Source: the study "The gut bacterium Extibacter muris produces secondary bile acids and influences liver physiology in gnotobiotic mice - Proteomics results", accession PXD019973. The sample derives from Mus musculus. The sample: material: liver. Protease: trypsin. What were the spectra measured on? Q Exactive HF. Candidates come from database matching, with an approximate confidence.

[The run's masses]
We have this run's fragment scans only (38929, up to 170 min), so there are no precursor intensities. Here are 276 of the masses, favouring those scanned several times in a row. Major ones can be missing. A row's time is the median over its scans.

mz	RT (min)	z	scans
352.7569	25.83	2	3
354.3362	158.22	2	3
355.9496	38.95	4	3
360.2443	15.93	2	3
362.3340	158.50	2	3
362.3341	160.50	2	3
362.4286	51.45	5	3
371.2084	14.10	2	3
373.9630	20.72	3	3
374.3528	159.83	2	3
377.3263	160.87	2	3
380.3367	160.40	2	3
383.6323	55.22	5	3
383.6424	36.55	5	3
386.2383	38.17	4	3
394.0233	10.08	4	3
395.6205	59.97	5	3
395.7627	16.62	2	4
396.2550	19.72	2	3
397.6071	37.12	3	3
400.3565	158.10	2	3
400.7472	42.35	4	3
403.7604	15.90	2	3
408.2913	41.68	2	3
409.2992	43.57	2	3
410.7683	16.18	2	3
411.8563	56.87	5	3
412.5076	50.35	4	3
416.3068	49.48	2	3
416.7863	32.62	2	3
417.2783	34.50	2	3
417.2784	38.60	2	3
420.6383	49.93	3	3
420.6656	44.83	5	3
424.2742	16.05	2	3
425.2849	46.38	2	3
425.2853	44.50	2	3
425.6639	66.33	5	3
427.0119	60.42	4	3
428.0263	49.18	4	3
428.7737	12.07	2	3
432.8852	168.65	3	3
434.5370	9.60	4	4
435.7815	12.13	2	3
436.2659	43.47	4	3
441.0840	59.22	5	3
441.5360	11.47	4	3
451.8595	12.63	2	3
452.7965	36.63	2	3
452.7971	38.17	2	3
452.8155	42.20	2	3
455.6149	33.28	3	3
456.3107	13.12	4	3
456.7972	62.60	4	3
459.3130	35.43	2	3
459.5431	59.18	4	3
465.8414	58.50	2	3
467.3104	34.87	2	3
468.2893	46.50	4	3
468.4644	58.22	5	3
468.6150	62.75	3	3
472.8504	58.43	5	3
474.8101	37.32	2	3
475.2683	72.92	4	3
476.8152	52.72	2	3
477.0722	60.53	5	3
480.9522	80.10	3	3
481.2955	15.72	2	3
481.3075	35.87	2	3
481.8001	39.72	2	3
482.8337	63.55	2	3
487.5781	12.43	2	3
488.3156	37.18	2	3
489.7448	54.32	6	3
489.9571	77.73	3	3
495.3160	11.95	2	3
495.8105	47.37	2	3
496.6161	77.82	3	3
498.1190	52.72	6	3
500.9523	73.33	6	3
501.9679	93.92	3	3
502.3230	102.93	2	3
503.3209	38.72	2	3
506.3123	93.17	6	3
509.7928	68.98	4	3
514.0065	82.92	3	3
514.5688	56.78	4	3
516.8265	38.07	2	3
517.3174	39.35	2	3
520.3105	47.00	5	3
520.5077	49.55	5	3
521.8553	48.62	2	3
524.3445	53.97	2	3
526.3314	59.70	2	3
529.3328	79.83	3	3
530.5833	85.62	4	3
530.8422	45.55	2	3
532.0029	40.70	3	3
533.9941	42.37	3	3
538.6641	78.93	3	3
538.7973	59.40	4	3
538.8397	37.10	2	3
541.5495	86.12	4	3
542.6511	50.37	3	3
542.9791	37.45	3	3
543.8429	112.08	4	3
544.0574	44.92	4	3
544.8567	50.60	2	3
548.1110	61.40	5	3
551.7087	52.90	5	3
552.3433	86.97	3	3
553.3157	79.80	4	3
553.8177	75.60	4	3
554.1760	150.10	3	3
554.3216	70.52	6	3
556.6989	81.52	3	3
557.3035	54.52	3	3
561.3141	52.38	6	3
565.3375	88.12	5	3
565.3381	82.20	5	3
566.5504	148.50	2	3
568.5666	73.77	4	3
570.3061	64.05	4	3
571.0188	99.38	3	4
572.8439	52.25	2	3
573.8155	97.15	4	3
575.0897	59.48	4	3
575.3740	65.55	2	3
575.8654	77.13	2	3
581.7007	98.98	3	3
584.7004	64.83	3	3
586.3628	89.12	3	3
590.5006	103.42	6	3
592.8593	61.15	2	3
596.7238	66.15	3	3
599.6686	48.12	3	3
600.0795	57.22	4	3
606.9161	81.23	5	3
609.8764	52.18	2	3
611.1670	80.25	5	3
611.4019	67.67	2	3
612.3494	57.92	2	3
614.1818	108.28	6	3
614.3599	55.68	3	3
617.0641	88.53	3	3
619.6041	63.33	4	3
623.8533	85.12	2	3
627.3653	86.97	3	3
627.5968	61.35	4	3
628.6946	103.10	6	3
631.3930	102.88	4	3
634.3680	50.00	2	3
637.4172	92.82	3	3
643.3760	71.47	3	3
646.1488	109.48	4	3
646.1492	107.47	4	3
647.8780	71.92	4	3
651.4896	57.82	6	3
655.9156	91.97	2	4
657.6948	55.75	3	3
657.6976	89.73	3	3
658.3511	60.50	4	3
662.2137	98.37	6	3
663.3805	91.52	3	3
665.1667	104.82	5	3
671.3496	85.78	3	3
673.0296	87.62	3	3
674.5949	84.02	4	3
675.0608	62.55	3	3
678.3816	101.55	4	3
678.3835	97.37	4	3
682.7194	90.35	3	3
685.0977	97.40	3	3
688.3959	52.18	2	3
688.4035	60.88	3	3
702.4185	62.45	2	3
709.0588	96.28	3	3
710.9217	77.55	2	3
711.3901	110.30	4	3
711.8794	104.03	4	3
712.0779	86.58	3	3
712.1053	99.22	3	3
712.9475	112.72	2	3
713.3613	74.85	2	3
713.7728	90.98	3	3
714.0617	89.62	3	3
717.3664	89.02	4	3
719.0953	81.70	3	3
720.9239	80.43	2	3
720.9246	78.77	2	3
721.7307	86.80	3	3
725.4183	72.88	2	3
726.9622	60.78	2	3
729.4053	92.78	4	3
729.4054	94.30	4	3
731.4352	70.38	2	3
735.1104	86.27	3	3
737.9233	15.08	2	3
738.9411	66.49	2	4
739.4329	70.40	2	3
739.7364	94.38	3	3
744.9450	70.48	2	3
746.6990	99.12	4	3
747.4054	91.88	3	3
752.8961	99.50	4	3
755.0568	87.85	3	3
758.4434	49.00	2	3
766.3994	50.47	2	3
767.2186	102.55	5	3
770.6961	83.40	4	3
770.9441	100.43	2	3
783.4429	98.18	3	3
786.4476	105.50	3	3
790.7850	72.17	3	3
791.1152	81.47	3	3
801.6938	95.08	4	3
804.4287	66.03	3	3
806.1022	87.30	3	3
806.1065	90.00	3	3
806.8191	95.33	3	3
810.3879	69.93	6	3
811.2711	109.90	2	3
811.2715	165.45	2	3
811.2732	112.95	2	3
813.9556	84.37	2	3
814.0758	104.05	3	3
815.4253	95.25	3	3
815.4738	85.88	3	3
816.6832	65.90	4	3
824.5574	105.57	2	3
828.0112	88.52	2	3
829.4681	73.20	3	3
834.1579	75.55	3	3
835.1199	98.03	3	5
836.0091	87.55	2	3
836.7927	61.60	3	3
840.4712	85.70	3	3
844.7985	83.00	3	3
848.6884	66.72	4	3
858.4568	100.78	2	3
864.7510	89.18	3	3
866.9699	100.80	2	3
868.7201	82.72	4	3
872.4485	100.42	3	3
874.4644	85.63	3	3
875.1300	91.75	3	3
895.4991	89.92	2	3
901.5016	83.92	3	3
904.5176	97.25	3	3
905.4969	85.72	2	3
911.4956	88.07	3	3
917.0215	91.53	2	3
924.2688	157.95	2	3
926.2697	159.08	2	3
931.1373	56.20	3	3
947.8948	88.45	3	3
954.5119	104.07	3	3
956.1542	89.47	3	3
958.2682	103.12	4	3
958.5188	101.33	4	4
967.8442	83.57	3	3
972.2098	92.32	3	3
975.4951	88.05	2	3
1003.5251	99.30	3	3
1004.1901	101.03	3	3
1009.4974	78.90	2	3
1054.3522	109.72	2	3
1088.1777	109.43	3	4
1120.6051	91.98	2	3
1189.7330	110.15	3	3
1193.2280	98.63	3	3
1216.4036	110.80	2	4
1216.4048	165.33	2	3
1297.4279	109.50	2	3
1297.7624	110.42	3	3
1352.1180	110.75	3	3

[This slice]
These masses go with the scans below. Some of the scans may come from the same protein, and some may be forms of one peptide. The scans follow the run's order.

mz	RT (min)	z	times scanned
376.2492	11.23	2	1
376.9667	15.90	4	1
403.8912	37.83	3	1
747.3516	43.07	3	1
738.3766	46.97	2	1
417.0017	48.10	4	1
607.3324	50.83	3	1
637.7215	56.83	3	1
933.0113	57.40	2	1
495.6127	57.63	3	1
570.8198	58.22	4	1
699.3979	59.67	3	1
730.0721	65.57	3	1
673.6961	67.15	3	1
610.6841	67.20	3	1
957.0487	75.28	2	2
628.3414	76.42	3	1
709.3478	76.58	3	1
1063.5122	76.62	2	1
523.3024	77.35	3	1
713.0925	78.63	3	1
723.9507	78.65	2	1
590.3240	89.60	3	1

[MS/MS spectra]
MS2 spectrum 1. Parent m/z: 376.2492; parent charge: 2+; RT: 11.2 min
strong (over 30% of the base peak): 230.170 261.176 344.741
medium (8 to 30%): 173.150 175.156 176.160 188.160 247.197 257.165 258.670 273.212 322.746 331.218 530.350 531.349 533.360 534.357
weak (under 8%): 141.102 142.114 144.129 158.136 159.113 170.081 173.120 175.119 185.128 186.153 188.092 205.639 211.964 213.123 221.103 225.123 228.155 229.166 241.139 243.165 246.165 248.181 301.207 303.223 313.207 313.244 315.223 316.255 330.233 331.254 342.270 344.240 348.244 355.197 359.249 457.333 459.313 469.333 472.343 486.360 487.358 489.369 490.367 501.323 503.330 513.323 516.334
Peak annotations: -
Interpretation: unassigned

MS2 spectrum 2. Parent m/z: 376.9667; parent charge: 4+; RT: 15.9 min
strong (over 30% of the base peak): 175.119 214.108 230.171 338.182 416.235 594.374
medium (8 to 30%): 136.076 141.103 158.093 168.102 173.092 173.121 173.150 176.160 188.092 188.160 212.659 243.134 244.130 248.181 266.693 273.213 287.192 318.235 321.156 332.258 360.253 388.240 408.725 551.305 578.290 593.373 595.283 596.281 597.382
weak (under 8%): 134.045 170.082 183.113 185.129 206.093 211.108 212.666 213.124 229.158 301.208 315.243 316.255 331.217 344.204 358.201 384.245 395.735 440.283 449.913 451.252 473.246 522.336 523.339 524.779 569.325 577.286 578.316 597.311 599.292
Peak annotations: 175.12 (y1), 266.69 (y2++), 331.22 (y3++), 395.74 (y4++), 524.78 (y6++), 301.21 (b1), 229.16 (b2++), 358.20 (b4++), 158.09 (y1-NH3), 451.25 (y5-H2O++), 440.28 (b2-NH3), 569.33 (b3-NH3), 273.21 (a1), 230.17 (tag ion)
Interpretation: (tmt)-AREEEEK(tmt)R
Estimated probability: 0.99
Other possibilities: none found
From: Caldesmon 1 (Cald1, E9QA15) (or a close relative)

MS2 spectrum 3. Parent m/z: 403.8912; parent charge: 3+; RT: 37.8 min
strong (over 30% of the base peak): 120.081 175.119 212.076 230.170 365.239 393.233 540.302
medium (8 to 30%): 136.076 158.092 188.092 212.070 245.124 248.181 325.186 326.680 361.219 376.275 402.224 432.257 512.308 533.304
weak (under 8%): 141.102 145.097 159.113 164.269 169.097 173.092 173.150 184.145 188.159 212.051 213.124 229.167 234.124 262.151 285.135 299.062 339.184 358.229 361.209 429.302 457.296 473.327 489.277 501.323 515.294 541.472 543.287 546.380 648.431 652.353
Peak annotations: 175.12 (y1), 262.15 (y2), 361.22 (y3), 432.26 (y4), 533.30 (y5), 393.23 (b1), 540.30 (b2), 339.18 (b3++), 158.09 (y1-NH3), 245.12 (y2-NH3), 515.29 (y5-H2O), 652.35 (y6-H2O), 326.68 (y6-H2O++), 365.24 (a1), 512.31 (a2), 145.10 (internal TA-CO), 173.09 (internal TA), 285.14 (internal FH), 120.08 (imm F), 136.08 (imm Y), 230.17 (tag ion)
Interpretation: (tmt)-YFHTAVSR
Estimated probability: 0.99
Other possibilities: none found
From: H-2 class I histocompatibility antigen, K-K alpha chain (H2-K1, P04223) (or a close relative)

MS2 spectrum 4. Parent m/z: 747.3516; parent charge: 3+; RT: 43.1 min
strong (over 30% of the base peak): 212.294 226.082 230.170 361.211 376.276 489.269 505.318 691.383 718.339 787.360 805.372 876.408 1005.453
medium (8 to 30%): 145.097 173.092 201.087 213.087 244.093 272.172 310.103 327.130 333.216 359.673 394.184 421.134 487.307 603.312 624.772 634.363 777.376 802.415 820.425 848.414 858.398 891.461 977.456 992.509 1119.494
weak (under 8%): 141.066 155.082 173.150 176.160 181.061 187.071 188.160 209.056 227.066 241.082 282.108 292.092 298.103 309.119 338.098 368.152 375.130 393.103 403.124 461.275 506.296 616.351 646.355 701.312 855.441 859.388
Peak annotations: 376.28 (y1), 505.32 (y2), 634.36 (y3), 691.38 (y4), 820.43 (y5), 891.46 (y6), 992.51 (y7), 361.21 (b1), 489.27 (b2), 603.31 (b3), 718.34 (b4), 805.37 (b5), 876.41 (b6), 1005.45 (b7), 1119.49 (b8), 487.31 (y2-H2O), 616.35 (y3-H2O), 802.42 (y5-H2O), 701.31 (b4-NH3), 787.36 (b5-H2O), 858.40 (b6-H2O), 859.39 (b6-NH3), 333.22 (a1), 461.28 (a2), 777.38 (a5), 848.41 (a6), 977.46 (a7), 145.10 (internal TA-CO), 155.08 (internal TA-H2O), 173.09 (internal TA), 187.07 (internal EG), 201.09 (internal AE), 226.08 (internal EN-H2O), 244.09 (internal EN), 230.17 (tag ion)
Interpretation: (tmt)-MQNDSAENETAEGEEK(tmt)
Estimated probability: 0.99
Other possibilities: none found
From: Caldesmon 1 (Cald1, E9QA15)

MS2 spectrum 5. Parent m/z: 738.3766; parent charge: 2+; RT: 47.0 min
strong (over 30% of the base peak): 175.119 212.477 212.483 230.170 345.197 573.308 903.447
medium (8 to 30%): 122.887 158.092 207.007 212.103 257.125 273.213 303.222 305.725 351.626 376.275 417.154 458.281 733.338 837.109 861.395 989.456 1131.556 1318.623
Peak annotations: 175.12 (y1), 903.45 (y7), 1131.56 (y9), 345.20 (b1), 458.28 (b2), 573.31 (b3), 733.34 (b4), 861.40 (b5), 989.46 (b6), 158.09 (y1-NH3), 257.13 (internal QQ), 417.15 (internal C(cam)QQ), 230.17 (tag ion)
Interpretation: (tmt)-DLDC(cam)QQLQAR
Estimated probability: 0.99
Other possibilities: none found
From: Early endosome antigen 1 (Eea1, Q8BL66)

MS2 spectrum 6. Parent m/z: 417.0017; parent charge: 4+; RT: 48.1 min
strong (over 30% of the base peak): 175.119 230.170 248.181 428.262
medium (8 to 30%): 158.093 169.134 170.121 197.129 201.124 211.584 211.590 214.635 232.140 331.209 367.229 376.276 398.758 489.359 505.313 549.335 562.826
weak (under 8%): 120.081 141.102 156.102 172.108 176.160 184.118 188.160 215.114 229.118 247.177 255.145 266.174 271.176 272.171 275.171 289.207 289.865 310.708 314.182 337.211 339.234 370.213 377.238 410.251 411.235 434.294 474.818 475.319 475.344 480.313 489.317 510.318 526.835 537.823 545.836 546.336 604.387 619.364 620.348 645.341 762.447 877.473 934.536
Peak annotations: 175.12 (y1), 232.14 (y2), 331.21 (y3), 428.26 (y4), 214.64 (y4++), 271.18 (y5++), 505.31 (b9++), 562.83 (b10++), 619.36 (b11++), 158.09 (y1-NH3), 215.11 (y2-NH3), 314.18 (y3-NH3), 410.25 (y4-H2O), 411.24 (y4-NH3)
Interpretation: GILRQITINDLPVGR
Estimated probability: 0.90
Other possibilities: none found
From: Peroxiredoxin-1 (Prdx1, P35700)

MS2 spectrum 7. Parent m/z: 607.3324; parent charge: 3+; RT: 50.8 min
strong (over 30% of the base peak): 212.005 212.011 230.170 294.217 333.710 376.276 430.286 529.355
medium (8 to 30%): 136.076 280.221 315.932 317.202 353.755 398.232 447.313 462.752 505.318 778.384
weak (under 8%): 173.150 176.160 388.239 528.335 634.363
Peak annotations: 376.28 (y1), 505.32 (y2), 634.36 (y3), 317.20 (b1), 430.29 (b2), 529.36 (b3), 333.71 (b4++), 398.23 (b5++), 462.75 (b6++), 136.08 (imm Y), 230.17 (tag ion)
Interpretation: (tmt)-SIVHEEVYEEK(tmt)
Estimated probability: 0.99
Other possibilities: none found
From: Seminal vesicle secretory protein 6 (Svs6, Q64356)

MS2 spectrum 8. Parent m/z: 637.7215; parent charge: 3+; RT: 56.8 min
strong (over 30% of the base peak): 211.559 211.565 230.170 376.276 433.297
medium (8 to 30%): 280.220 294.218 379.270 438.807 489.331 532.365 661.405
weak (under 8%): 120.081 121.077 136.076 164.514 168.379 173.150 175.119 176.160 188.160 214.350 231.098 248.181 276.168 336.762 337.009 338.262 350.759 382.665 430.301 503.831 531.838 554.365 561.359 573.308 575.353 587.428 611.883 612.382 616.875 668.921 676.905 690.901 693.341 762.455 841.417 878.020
Peak annotations: 376.28 (y1), 433.30 (y2), 532.37 (y3), 661.41 (y4), 762.46 (y5), 587.43 (b1), 294.22 (b1++), 350.76 (b2++), 379.27 (b3++), 531.84 (b6++), 575.35 (b7++), 616.88 (b8-H2O++), 120.08 (imm F), 230.17 (tag ion)
Interpretation: (tmt)-K(tmt)IGFTGSTEVGK(tmt)
Estimated probability: 0.99
Other possibilities: none found
From: Cytosolic 10-formyltetrahydrofolate dehydrogenase (Aldh1l1, Q8R0Y6)

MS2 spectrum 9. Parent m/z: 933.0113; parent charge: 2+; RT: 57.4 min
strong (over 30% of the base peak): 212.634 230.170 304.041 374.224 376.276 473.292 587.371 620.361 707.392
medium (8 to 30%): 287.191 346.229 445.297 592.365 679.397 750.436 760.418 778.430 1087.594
Peak annotations: 376.28 (y1), 587.37 (y3), 1087.59 (y9), 287.19 (b1), 374.22 (b2), 473.29 (b3), 620.36 (b4), 707.39 (b5), 778.43 (b6), 760.42 (b6-H2O), 346.23 (a2), 445.30 (a3), 592.37 (a4), 679.40 (a5), 750.44 (a6), 230.17 (tag ion)
Interpretation: (tmt)-GSVFSAPSASGTPNK(tmt)
Estimated probability: 0.99
Other possibilities: none found
From: Caldesmon 1 (Cald1, E9QA15)

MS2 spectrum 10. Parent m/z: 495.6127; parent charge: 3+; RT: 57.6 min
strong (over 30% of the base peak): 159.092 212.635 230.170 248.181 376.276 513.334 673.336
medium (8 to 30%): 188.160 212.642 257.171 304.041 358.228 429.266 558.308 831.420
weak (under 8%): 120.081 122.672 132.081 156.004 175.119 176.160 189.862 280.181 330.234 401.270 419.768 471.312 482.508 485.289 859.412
Peak annotations: 376.28 (y1), 513.33 (y2), 257.17 (y2++), 358.23 (b1), 429.27 (b2), 558.31 (b3), 673.34 (b4), 859.41 (b5), 330.23 (a1), 401.27 (a2), 831.42 (a5), 159.09 (imm W), 230.17 (tag ion)
Interpretation: (tmt)-QAEDWLHK(tmt)
Estimated probability: 0.99
Other possibilities: none found
From: Elongation factor Ts, mitochondrial (Tsfm, Q9CZR8)

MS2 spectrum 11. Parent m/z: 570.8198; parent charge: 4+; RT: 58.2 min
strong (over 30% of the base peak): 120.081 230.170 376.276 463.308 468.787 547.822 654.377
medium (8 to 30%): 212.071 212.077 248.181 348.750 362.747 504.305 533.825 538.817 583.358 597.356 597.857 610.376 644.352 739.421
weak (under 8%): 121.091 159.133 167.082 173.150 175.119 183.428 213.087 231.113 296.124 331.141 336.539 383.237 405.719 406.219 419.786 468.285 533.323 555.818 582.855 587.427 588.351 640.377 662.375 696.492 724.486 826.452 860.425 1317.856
Peak annotations: 376.28 (y1), 463.31 (y2), 610.38 (y3), 739.42 (y4), 826.45 (y5), 587.43 (b1), 724.49 (b2), 362.75 (b2++), 468.79 (b4++), 504.31 (b5++), 336.54 (b5+++), 547.82 (b6++), 597.36 (b7++), 654.38 (b8++), 538.82 (b6-H2O++), 588.35 (b7-H2O++), 696.49 (a2), 213.09 (internal PD), 120.08 (imm F), 230.17 (tag ion), 597.86 (b7++ M+1)
Interpretation: (tmt)-K(tmt)HPDASVNFSEFSK(tmt)
Estimated probability: 0.99
Other possibilities: none found
From: High mobility group protein B1 (Hmgb1, P63158)

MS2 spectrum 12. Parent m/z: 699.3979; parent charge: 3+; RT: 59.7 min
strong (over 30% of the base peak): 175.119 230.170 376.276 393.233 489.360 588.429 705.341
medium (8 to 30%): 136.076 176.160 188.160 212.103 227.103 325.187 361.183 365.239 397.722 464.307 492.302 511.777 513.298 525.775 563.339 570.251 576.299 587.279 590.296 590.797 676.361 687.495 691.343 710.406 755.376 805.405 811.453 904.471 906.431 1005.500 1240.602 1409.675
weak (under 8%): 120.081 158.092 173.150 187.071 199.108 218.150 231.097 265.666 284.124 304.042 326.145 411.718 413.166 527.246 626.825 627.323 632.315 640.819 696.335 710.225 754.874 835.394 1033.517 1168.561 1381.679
Peak annotations: 376.28 (y1), 489.36 (y2), 588.43 (y3), 687.50 (y4), 265.67 (b3++), 411.72 (b5++), 525.78 (b7++), 590.30 (b8++), 640.82 (b9++), 1409.68 (b10), 705.34 (b10++), 754.87 (b11++), 513.30 (b3-NH3), 676.36 (b4-NH3), 805.41 (b5-NH3), 904.47 (b6-NH3), 1033.52 (b7-NH3), 696.34 (b10-H2O++), 1381.68 (a10), 136.08 (imm Y), 230.17 (tag ion), 590.80 (b8++ M+1), 755.38 (b11++ M+1)
Interpretation: (tmt)-SGRYEVEETEVVIK(tmt)
Estimated probability: 0.90
Other possibilities: none found
From: Caldesmon 1 (Cald1, E9QA15)

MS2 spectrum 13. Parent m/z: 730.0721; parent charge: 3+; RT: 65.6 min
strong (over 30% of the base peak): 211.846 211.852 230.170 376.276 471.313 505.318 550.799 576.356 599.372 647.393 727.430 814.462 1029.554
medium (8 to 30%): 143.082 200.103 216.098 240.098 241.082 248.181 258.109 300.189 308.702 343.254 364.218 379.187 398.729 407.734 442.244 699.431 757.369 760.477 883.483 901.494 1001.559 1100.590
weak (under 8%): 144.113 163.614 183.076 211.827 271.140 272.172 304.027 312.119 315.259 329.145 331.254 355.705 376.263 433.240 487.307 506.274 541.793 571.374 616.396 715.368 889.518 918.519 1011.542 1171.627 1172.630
Peak annotations: 376.28 (y1), 505.32 (y2), 576.36 (y3), 647.39 (y4), 760.48 (y5), 889.52 (y6), 343.25 (b1), 471.31 (b2), 599.37 (b3), 727.43 (b4), 814.46 (b5), 901.49 (b6), 1029.55 (b7), 1100.59 (b8), 1171.63 (b9), 487.31 (y2-H2O), 883.48 (b6-H2O), 1011.54 (b7-H2O), 315.26 (a1), 571.37 (a3), 699.43 (a4), 1001.56 (a7), 143.08 (internal AA), 200.10 (internal QA), 216.10 (internal QS), 240.10 (internal QE-H2O), 258.11 (internal QE), 271.14 (internal QAA), 329.15 (internal AQE), 230.17 (tag ion), 1172.63 (b9 M+1)
Interpretation: (tmt)-LQQQSSQAAQELAAEK(tmt)
Estimated probability: 0.99
Other possibilities: none found
From: Early endosome antigen 1 (Eea1, Q8BL66)

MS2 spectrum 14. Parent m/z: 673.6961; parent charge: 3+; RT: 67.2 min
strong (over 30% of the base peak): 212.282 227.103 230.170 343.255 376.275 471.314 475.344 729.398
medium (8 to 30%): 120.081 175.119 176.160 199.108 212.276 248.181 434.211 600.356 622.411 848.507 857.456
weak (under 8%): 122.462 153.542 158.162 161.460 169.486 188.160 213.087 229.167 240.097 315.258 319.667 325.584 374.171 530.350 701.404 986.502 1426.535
Peak annotations: 376.28 (y1), 475.34 (y2), 622.41 (y3), 848.51 (y5), 343.26 (b1), 471.31 (b2), 600.36 (b3), 729.40 (b4), 857.46 (b5), 986.50 (b6), 315.26 (a1), 701.40 (a4), 199.11 (internal PE-CO), 227.10 (internal PE), 374.17 (internal PEF), 120.08 (imm F), 230.17 (tag ion)
Interpretation: (tmt)-LQEEQENAPEFVK(tmt)
Estimated probability: 0.99
Other possibilities: none found
From: Protein FAM107B (Fam107b, Q3TGF2)

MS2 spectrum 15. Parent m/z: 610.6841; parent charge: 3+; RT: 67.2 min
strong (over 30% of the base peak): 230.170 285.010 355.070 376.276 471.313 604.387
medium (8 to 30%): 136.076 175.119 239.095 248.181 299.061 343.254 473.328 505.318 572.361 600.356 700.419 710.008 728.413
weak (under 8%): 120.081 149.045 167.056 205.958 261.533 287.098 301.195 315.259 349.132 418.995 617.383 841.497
Peak annotations: 376.28 (y1), 505.32 (y2), 604.39 (y3), 343.25 (b1), 471.31 (b2), 600.36 (b3), 728.41 (b4), 841.50 (b5), 315.26 (a1), 572.36 (a3), 700.42 (a4), 287.10 (internal GND), 230.17 (tag ion)
Interpretation: (tmt)-LQEQLGNDVVEK(tmt)
Estimated probability: 0.99
Other possibilities: none found
From: Phosphomannomutase 2 (Pmm2, Q9Z2M7)

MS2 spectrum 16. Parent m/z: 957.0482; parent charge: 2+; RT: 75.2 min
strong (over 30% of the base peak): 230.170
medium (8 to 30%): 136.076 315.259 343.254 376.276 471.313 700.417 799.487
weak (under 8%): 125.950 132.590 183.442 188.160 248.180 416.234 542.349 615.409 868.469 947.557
Peak annotations: 376.28 (y1), 868.47 (y5), 343.25 (b1), 471.31 (b2), 542.35 (b3), 700.42 (b5), 799.49 (b6), 315.26 (a1), 136.08 (imm Y), 230.17 (tag ion)
Interpretation: (tmt)-LQAGTVFVNTYNK(tmt)
Estimated probability: 0.99
Other possibilities: none found
From: Cytosolic 10-formyltetrahydrofolate dehydrogenase (Aldh1l1, Q8R0Y6)

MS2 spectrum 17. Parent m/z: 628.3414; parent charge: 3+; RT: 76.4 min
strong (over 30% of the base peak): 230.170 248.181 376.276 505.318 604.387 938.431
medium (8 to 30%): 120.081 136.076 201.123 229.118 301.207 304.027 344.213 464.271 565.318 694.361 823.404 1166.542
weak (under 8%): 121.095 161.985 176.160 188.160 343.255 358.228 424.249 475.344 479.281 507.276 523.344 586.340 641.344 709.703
Peak annotations: 376.28 (y1), 505.32 (y2), 604.39 (y3), 301.21 (b1), 464.27 (b2), 565.32 (b3), 694.36 (b4), 823.40 (b5), 938.43 (b6), 1166.54 (b8), 201.12 (internal DL-CO), 229.12 (internal DL), 136.08 (imm Y), 230.17 (tag ion)
Interpretation: (tmt)-AYTEEDLDLVEK(tmt)
Estimated probability: 0.99
Other possibilities: none found
From: C-1-tetrahydrofolate synthase, cytoplasmic (Mthfd1, Q922D8)

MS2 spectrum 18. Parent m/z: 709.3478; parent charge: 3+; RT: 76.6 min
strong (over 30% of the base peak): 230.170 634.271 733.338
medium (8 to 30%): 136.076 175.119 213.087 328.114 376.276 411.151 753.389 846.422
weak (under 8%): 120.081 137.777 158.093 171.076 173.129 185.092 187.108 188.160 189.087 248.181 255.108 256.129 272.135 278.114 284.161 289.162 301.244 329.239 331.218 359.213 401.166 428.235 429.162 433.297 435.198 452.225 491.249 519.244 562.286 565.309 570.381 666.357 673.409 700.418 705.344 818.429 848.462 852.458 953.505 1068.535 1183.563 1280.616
Peak annotations: 175.12 (y1), 289.16 (y2), 452.23 (y3), 565.31 (y4), 666.36 (y5), 753.39 (y6), 852.46 (y7), 953.51 (y8), 1068.54 (y9), 1183.56 (y10), 1280.62 (y11), 359.21 (b1), 519.24 (b2), 634.27 (b3), 733.34 (b4), 846.42 (b5), 158.09 (y1-NH3), 272.14 (y2-NH3), 435.20 (y3-NH3), 331.22 (a1), 491.25 (a2), 705.34 (a4), 818.43 (a5), 171.08 (internal ST-H2O), 185.09 (internal PD-CO), 187.11 (internal VS), 189.09 (internal ST), 213.09 (internal PD), 278.11 (internal YN), 328.11 (internal PDD), 429.16 (internal PDDT), 136.08 (imm Y), 230.17 (tag ion)
Interpretation: (tmt)-EC(cam)DVLPDDTVSTLYNR
Estimated probability: 0.99
Other possibilities: none found
From: Cytosolic 10-formyltetrahydrofolate dehydrogenase (Aldh1l1, Q8R0Y6)

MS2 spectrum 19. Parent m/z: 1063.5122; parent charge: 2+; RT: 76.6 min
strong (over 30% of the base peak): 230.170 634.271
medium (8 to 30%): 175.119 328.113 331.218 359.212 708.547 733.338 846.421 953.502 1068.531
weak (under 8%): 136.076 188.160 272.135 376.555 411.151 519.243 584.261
The same neutral mass as scan 18, in a different charge state and at about the same time. The peaks in common include scan 18's b1, b2, b3, b4, b5, y1, y8 and y9.
Peak annotations: 175.12 (y1), 953.50 (y8), 1068.53 (y9), 359.21 (b1), 519.24 (b2), 634.27 (b3), 733.34 (b4), 846.42 (b5), 272.14 (y2-NH3), 331.22 (a1), 328.11 (internal PDD), 136.08 (imm Y), 230.17 (tag ion)
Interpretation: (tmt)-EC(cam)DVLPDDTVSTLYNR
Estimated probability: 0.90
Other possibilities: none found
From: Cytosolic 10-formyltetrahydrofolate dehydrogenase (Aldh1l1, Q8R0Y6)

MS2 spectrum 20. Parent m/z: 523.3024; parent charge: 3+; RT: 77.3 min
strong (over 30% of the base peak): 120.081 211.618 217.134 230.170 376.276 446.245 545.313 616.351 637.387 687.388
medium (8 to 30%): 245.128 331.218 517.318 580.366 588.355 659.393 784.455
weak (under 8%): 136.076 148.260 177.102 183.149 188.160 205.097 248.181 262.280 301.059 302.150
Peak annotations: 376.28 (y1), 580.37 (y3), 637.39 (y4), 331.22 (b1), 446.25 (b2), 545.31 (b3), 616.35 (b4), 687.39 (b5), 517.32 (a3), 588.36 (a4), 659.39 (a5), 177.10 (internal FG-CO), 205.10 (internal FG), 217.13 (internal PF-CO), 245.13 (internal PF), 302.15 (internal PFG), 120.08 (imm F), 230.17 (tag ion)
Interpretation: (tmt)-TDVAAPFGGFK(tmt)
Estimated probability: 0.99
Other possibilities: none found
From: Cytosolic 10-formyltetrahydrofolate dehydrogenase (Aldh1l1, Q8R0Y6)

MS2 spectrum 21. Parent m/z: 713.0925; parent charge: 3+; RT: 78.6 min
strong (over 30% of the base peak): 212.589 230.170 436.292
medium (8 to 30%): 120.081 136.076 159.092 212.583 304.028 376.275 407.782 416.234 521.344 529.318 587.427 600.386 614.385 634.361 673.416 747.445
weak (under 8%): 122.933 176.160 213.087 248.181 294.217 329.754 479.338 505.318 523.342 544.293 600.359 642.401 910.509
Peak annotations: 376.28 (y1), 505.32 (y2), 634.36 (y3), 747.45 (y4), 910.51 (y5), 587.43 (b1), 294.22 (b1++), 407.78 (b3++), 436.29 (b4++), 521.34 (b6++), 614.39 (b7++), 136.08 (imm Y), 159.09 (imm W), 230.17 (tag ion)
Interpretation: (tmt)-K(tmt)VQGIGWYLEEK(tmt)
Estimated probability: 0.99
Other possibilities: none found
From: Formimidoyltransferase-cyclodeaminase (Ftcd, Q91XD4)

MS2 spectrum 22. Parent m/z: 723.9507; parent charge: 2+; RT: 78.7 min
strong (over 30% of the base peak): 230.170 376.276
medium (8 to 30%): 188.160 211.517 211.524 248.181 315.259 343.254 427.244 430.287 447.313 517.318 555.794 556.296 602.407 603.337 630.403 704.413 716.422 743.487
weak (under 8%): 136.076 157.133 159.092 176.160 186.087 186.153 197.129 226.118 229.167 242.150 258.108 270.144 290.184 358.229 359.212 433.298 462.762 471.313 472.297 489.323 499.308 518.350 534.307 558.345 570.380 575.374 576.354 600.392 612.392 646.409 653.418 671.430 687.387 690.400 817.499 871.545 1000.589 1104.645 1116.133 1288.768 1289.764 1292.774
Peak annotations: 376.28 (y1), 447.31 (y2), 576.35 (y3), 704.41 (y4), 817.50 (y5), 1104.65 (y8), 343.25 (b1), 430.29 (b2), 517.32 (b3), 630.40 (b4), 743.49 (b5), 871.55 (b6), 1000.59 (b7), 558.35 (y3-H2O), 687.39 (y4-NH3), 499.31 (b3-H2O), 612.39 (b4-H2O), 315.26 (a1), 489.32 (a3), 602.41 (a4), 230.17 (tag ion)
Interpretation: (tmt)-ISSLLQEAK(tmt)
Estimated probability: 0.99
Other possibilities: none found
From: Formimidoyltransferase-cyclodeaminase (Ftcd, Q91XD4)

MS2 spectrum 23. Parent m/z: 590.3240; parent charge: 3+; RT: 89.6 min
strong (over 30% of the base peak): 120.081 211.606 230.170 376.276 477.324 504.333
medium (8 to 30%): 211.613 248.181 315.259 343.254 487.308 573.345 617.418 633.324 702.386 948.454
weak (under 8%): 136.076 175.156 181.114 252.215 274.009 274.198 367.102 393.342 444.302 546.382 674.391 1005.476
Peak annotations: 376.28 (y1), 504.33 (y2), 617.42 (y3), 343.25 (b1), 444.30 (b2), 573.35 (b3), 702.39 (b4), 948.45 (b6), 1005.48 (b7), 487.31 (y2-NH3), 315.26 (a1), 674.39 (a4), 120.08 (imm F), 230.17 (tag ion)
Interpretation: (tmt)-ITEEMDGFLQK(tmt)
Estimated probability: 0.99
Other possibilities: none found
From: Phosphomannomutase 2 (Pmm2, Q9Z2M7)

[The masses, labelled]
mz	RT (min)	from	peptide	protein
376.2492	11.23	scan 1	unknown	-
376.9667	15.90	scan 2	(tmt)-AREEEEK(tmt)R	Cald1 (or a close relative)
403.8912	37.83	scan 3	(tmt)-YFHTAVSR	H2-K1 (or a close relative)
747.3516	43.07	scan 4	(tmt)-MQNDSAENETAEGEEK(tmt)	Cald1
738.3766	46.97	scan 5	(tmt)-DLDC(cam)QQLQAR	Eea1
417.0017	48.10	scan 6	GILRQITINDLPVGR	Prdx1
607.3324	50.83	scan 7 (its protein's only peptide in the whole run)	(tmt)-SIVHEEVYEEK(tmt)	Svs6 (rests on one peptide)
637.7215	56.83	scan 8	(tmt)-K(tmt)IGFTGSTEVGK(tmt)	Aldh1l1
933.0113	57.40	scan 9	(tmt)-GSVFSAPSASGTPNK(tmt)	Cald1
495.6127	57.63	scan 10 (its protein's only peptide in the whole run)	(tmt)-QAEDWLHK(tmt)	Tsfm (rests on one peptide)
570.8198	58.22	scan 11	(tmt)-K(tmt)HPDASVNFSEFSK(tmt)	Hmgb1
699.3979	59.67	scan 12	(tmt)-SGRYEVEETEVVIK(tmt)	Cald1
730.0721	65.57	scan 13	(tmt)-LQQQSSQAAQELAAEK(tmt)	Eea1
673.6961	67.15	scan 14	(tmt)-LQEEQENAPEFVK(tmt)	Fam107b
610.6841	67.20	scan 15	(tmt)-LQEQLGNDVVEK(tmt)	Pmm2
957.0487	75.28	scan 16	(tmt)-LQAGTVFVNTYNK(tmt)	Aldh1l1
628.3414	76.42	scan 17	(tmt)-AYTEEDLDLVEK(tmt)	Mthfd1
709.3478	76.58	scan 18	(tmt)-EC(cam)DVLPDDTVSTLYNR	Aldh1l1
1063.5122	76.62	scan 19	(tmt)-EC(cam)DVLPDDTVSTLYNR	Aldh1l1
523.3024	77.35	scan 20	(tmt)-TDVAAPFGGFK(tmt)	Aldh1l1
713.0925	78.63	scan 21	(tmt)-K(tmt)VQGIGWYLEEK(tmt)	Ftcd
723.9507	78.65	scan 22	(tmt)-ISSLLQEAK(tmt)	Ftcd
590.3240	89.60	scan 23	(tmt)-ITEEMDGFLQK(tmt)	Pmm2

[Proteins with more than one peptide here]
- Scans 2, 4, 9 and 12: 4 peptides of Caldesmon 1 (Cald1, E9QA15). These scans cover residues 137-152, 157-170, 571-578 and 694-708 of its 768 residues. 1 of the peptides could also come from a close relative.
- Scans 5 and 13: 2 peptides of Early endosome antigen 1 (Eea1, Q8BL66). These scans cover residues 343-352 and 996-1011 of its 1411 residues.
- Scans 8, 16, 18, 19 and 20: 4 peptides of Cytosolic 10-formyltetrahydrofolate dehydrogenase (Aldh1l1, Q8R0Y6). These scans cover residues 151-166, 645-656 and 853-876 of its 902 residues.
- Scans 15 and 23: 2 peptides of Phosphomannomutase 2 (Pmm2, Q9Z2M7). These scans cover residues 20-30 and 48-59 of its 242 residues.
- Scans 21 and 22: 2 peptides of Formimidoyltransferase-cyclodeaminase (Ftcd, Q91XD4). These scans cover residues 218-229 and 518-526 of its 541 residues.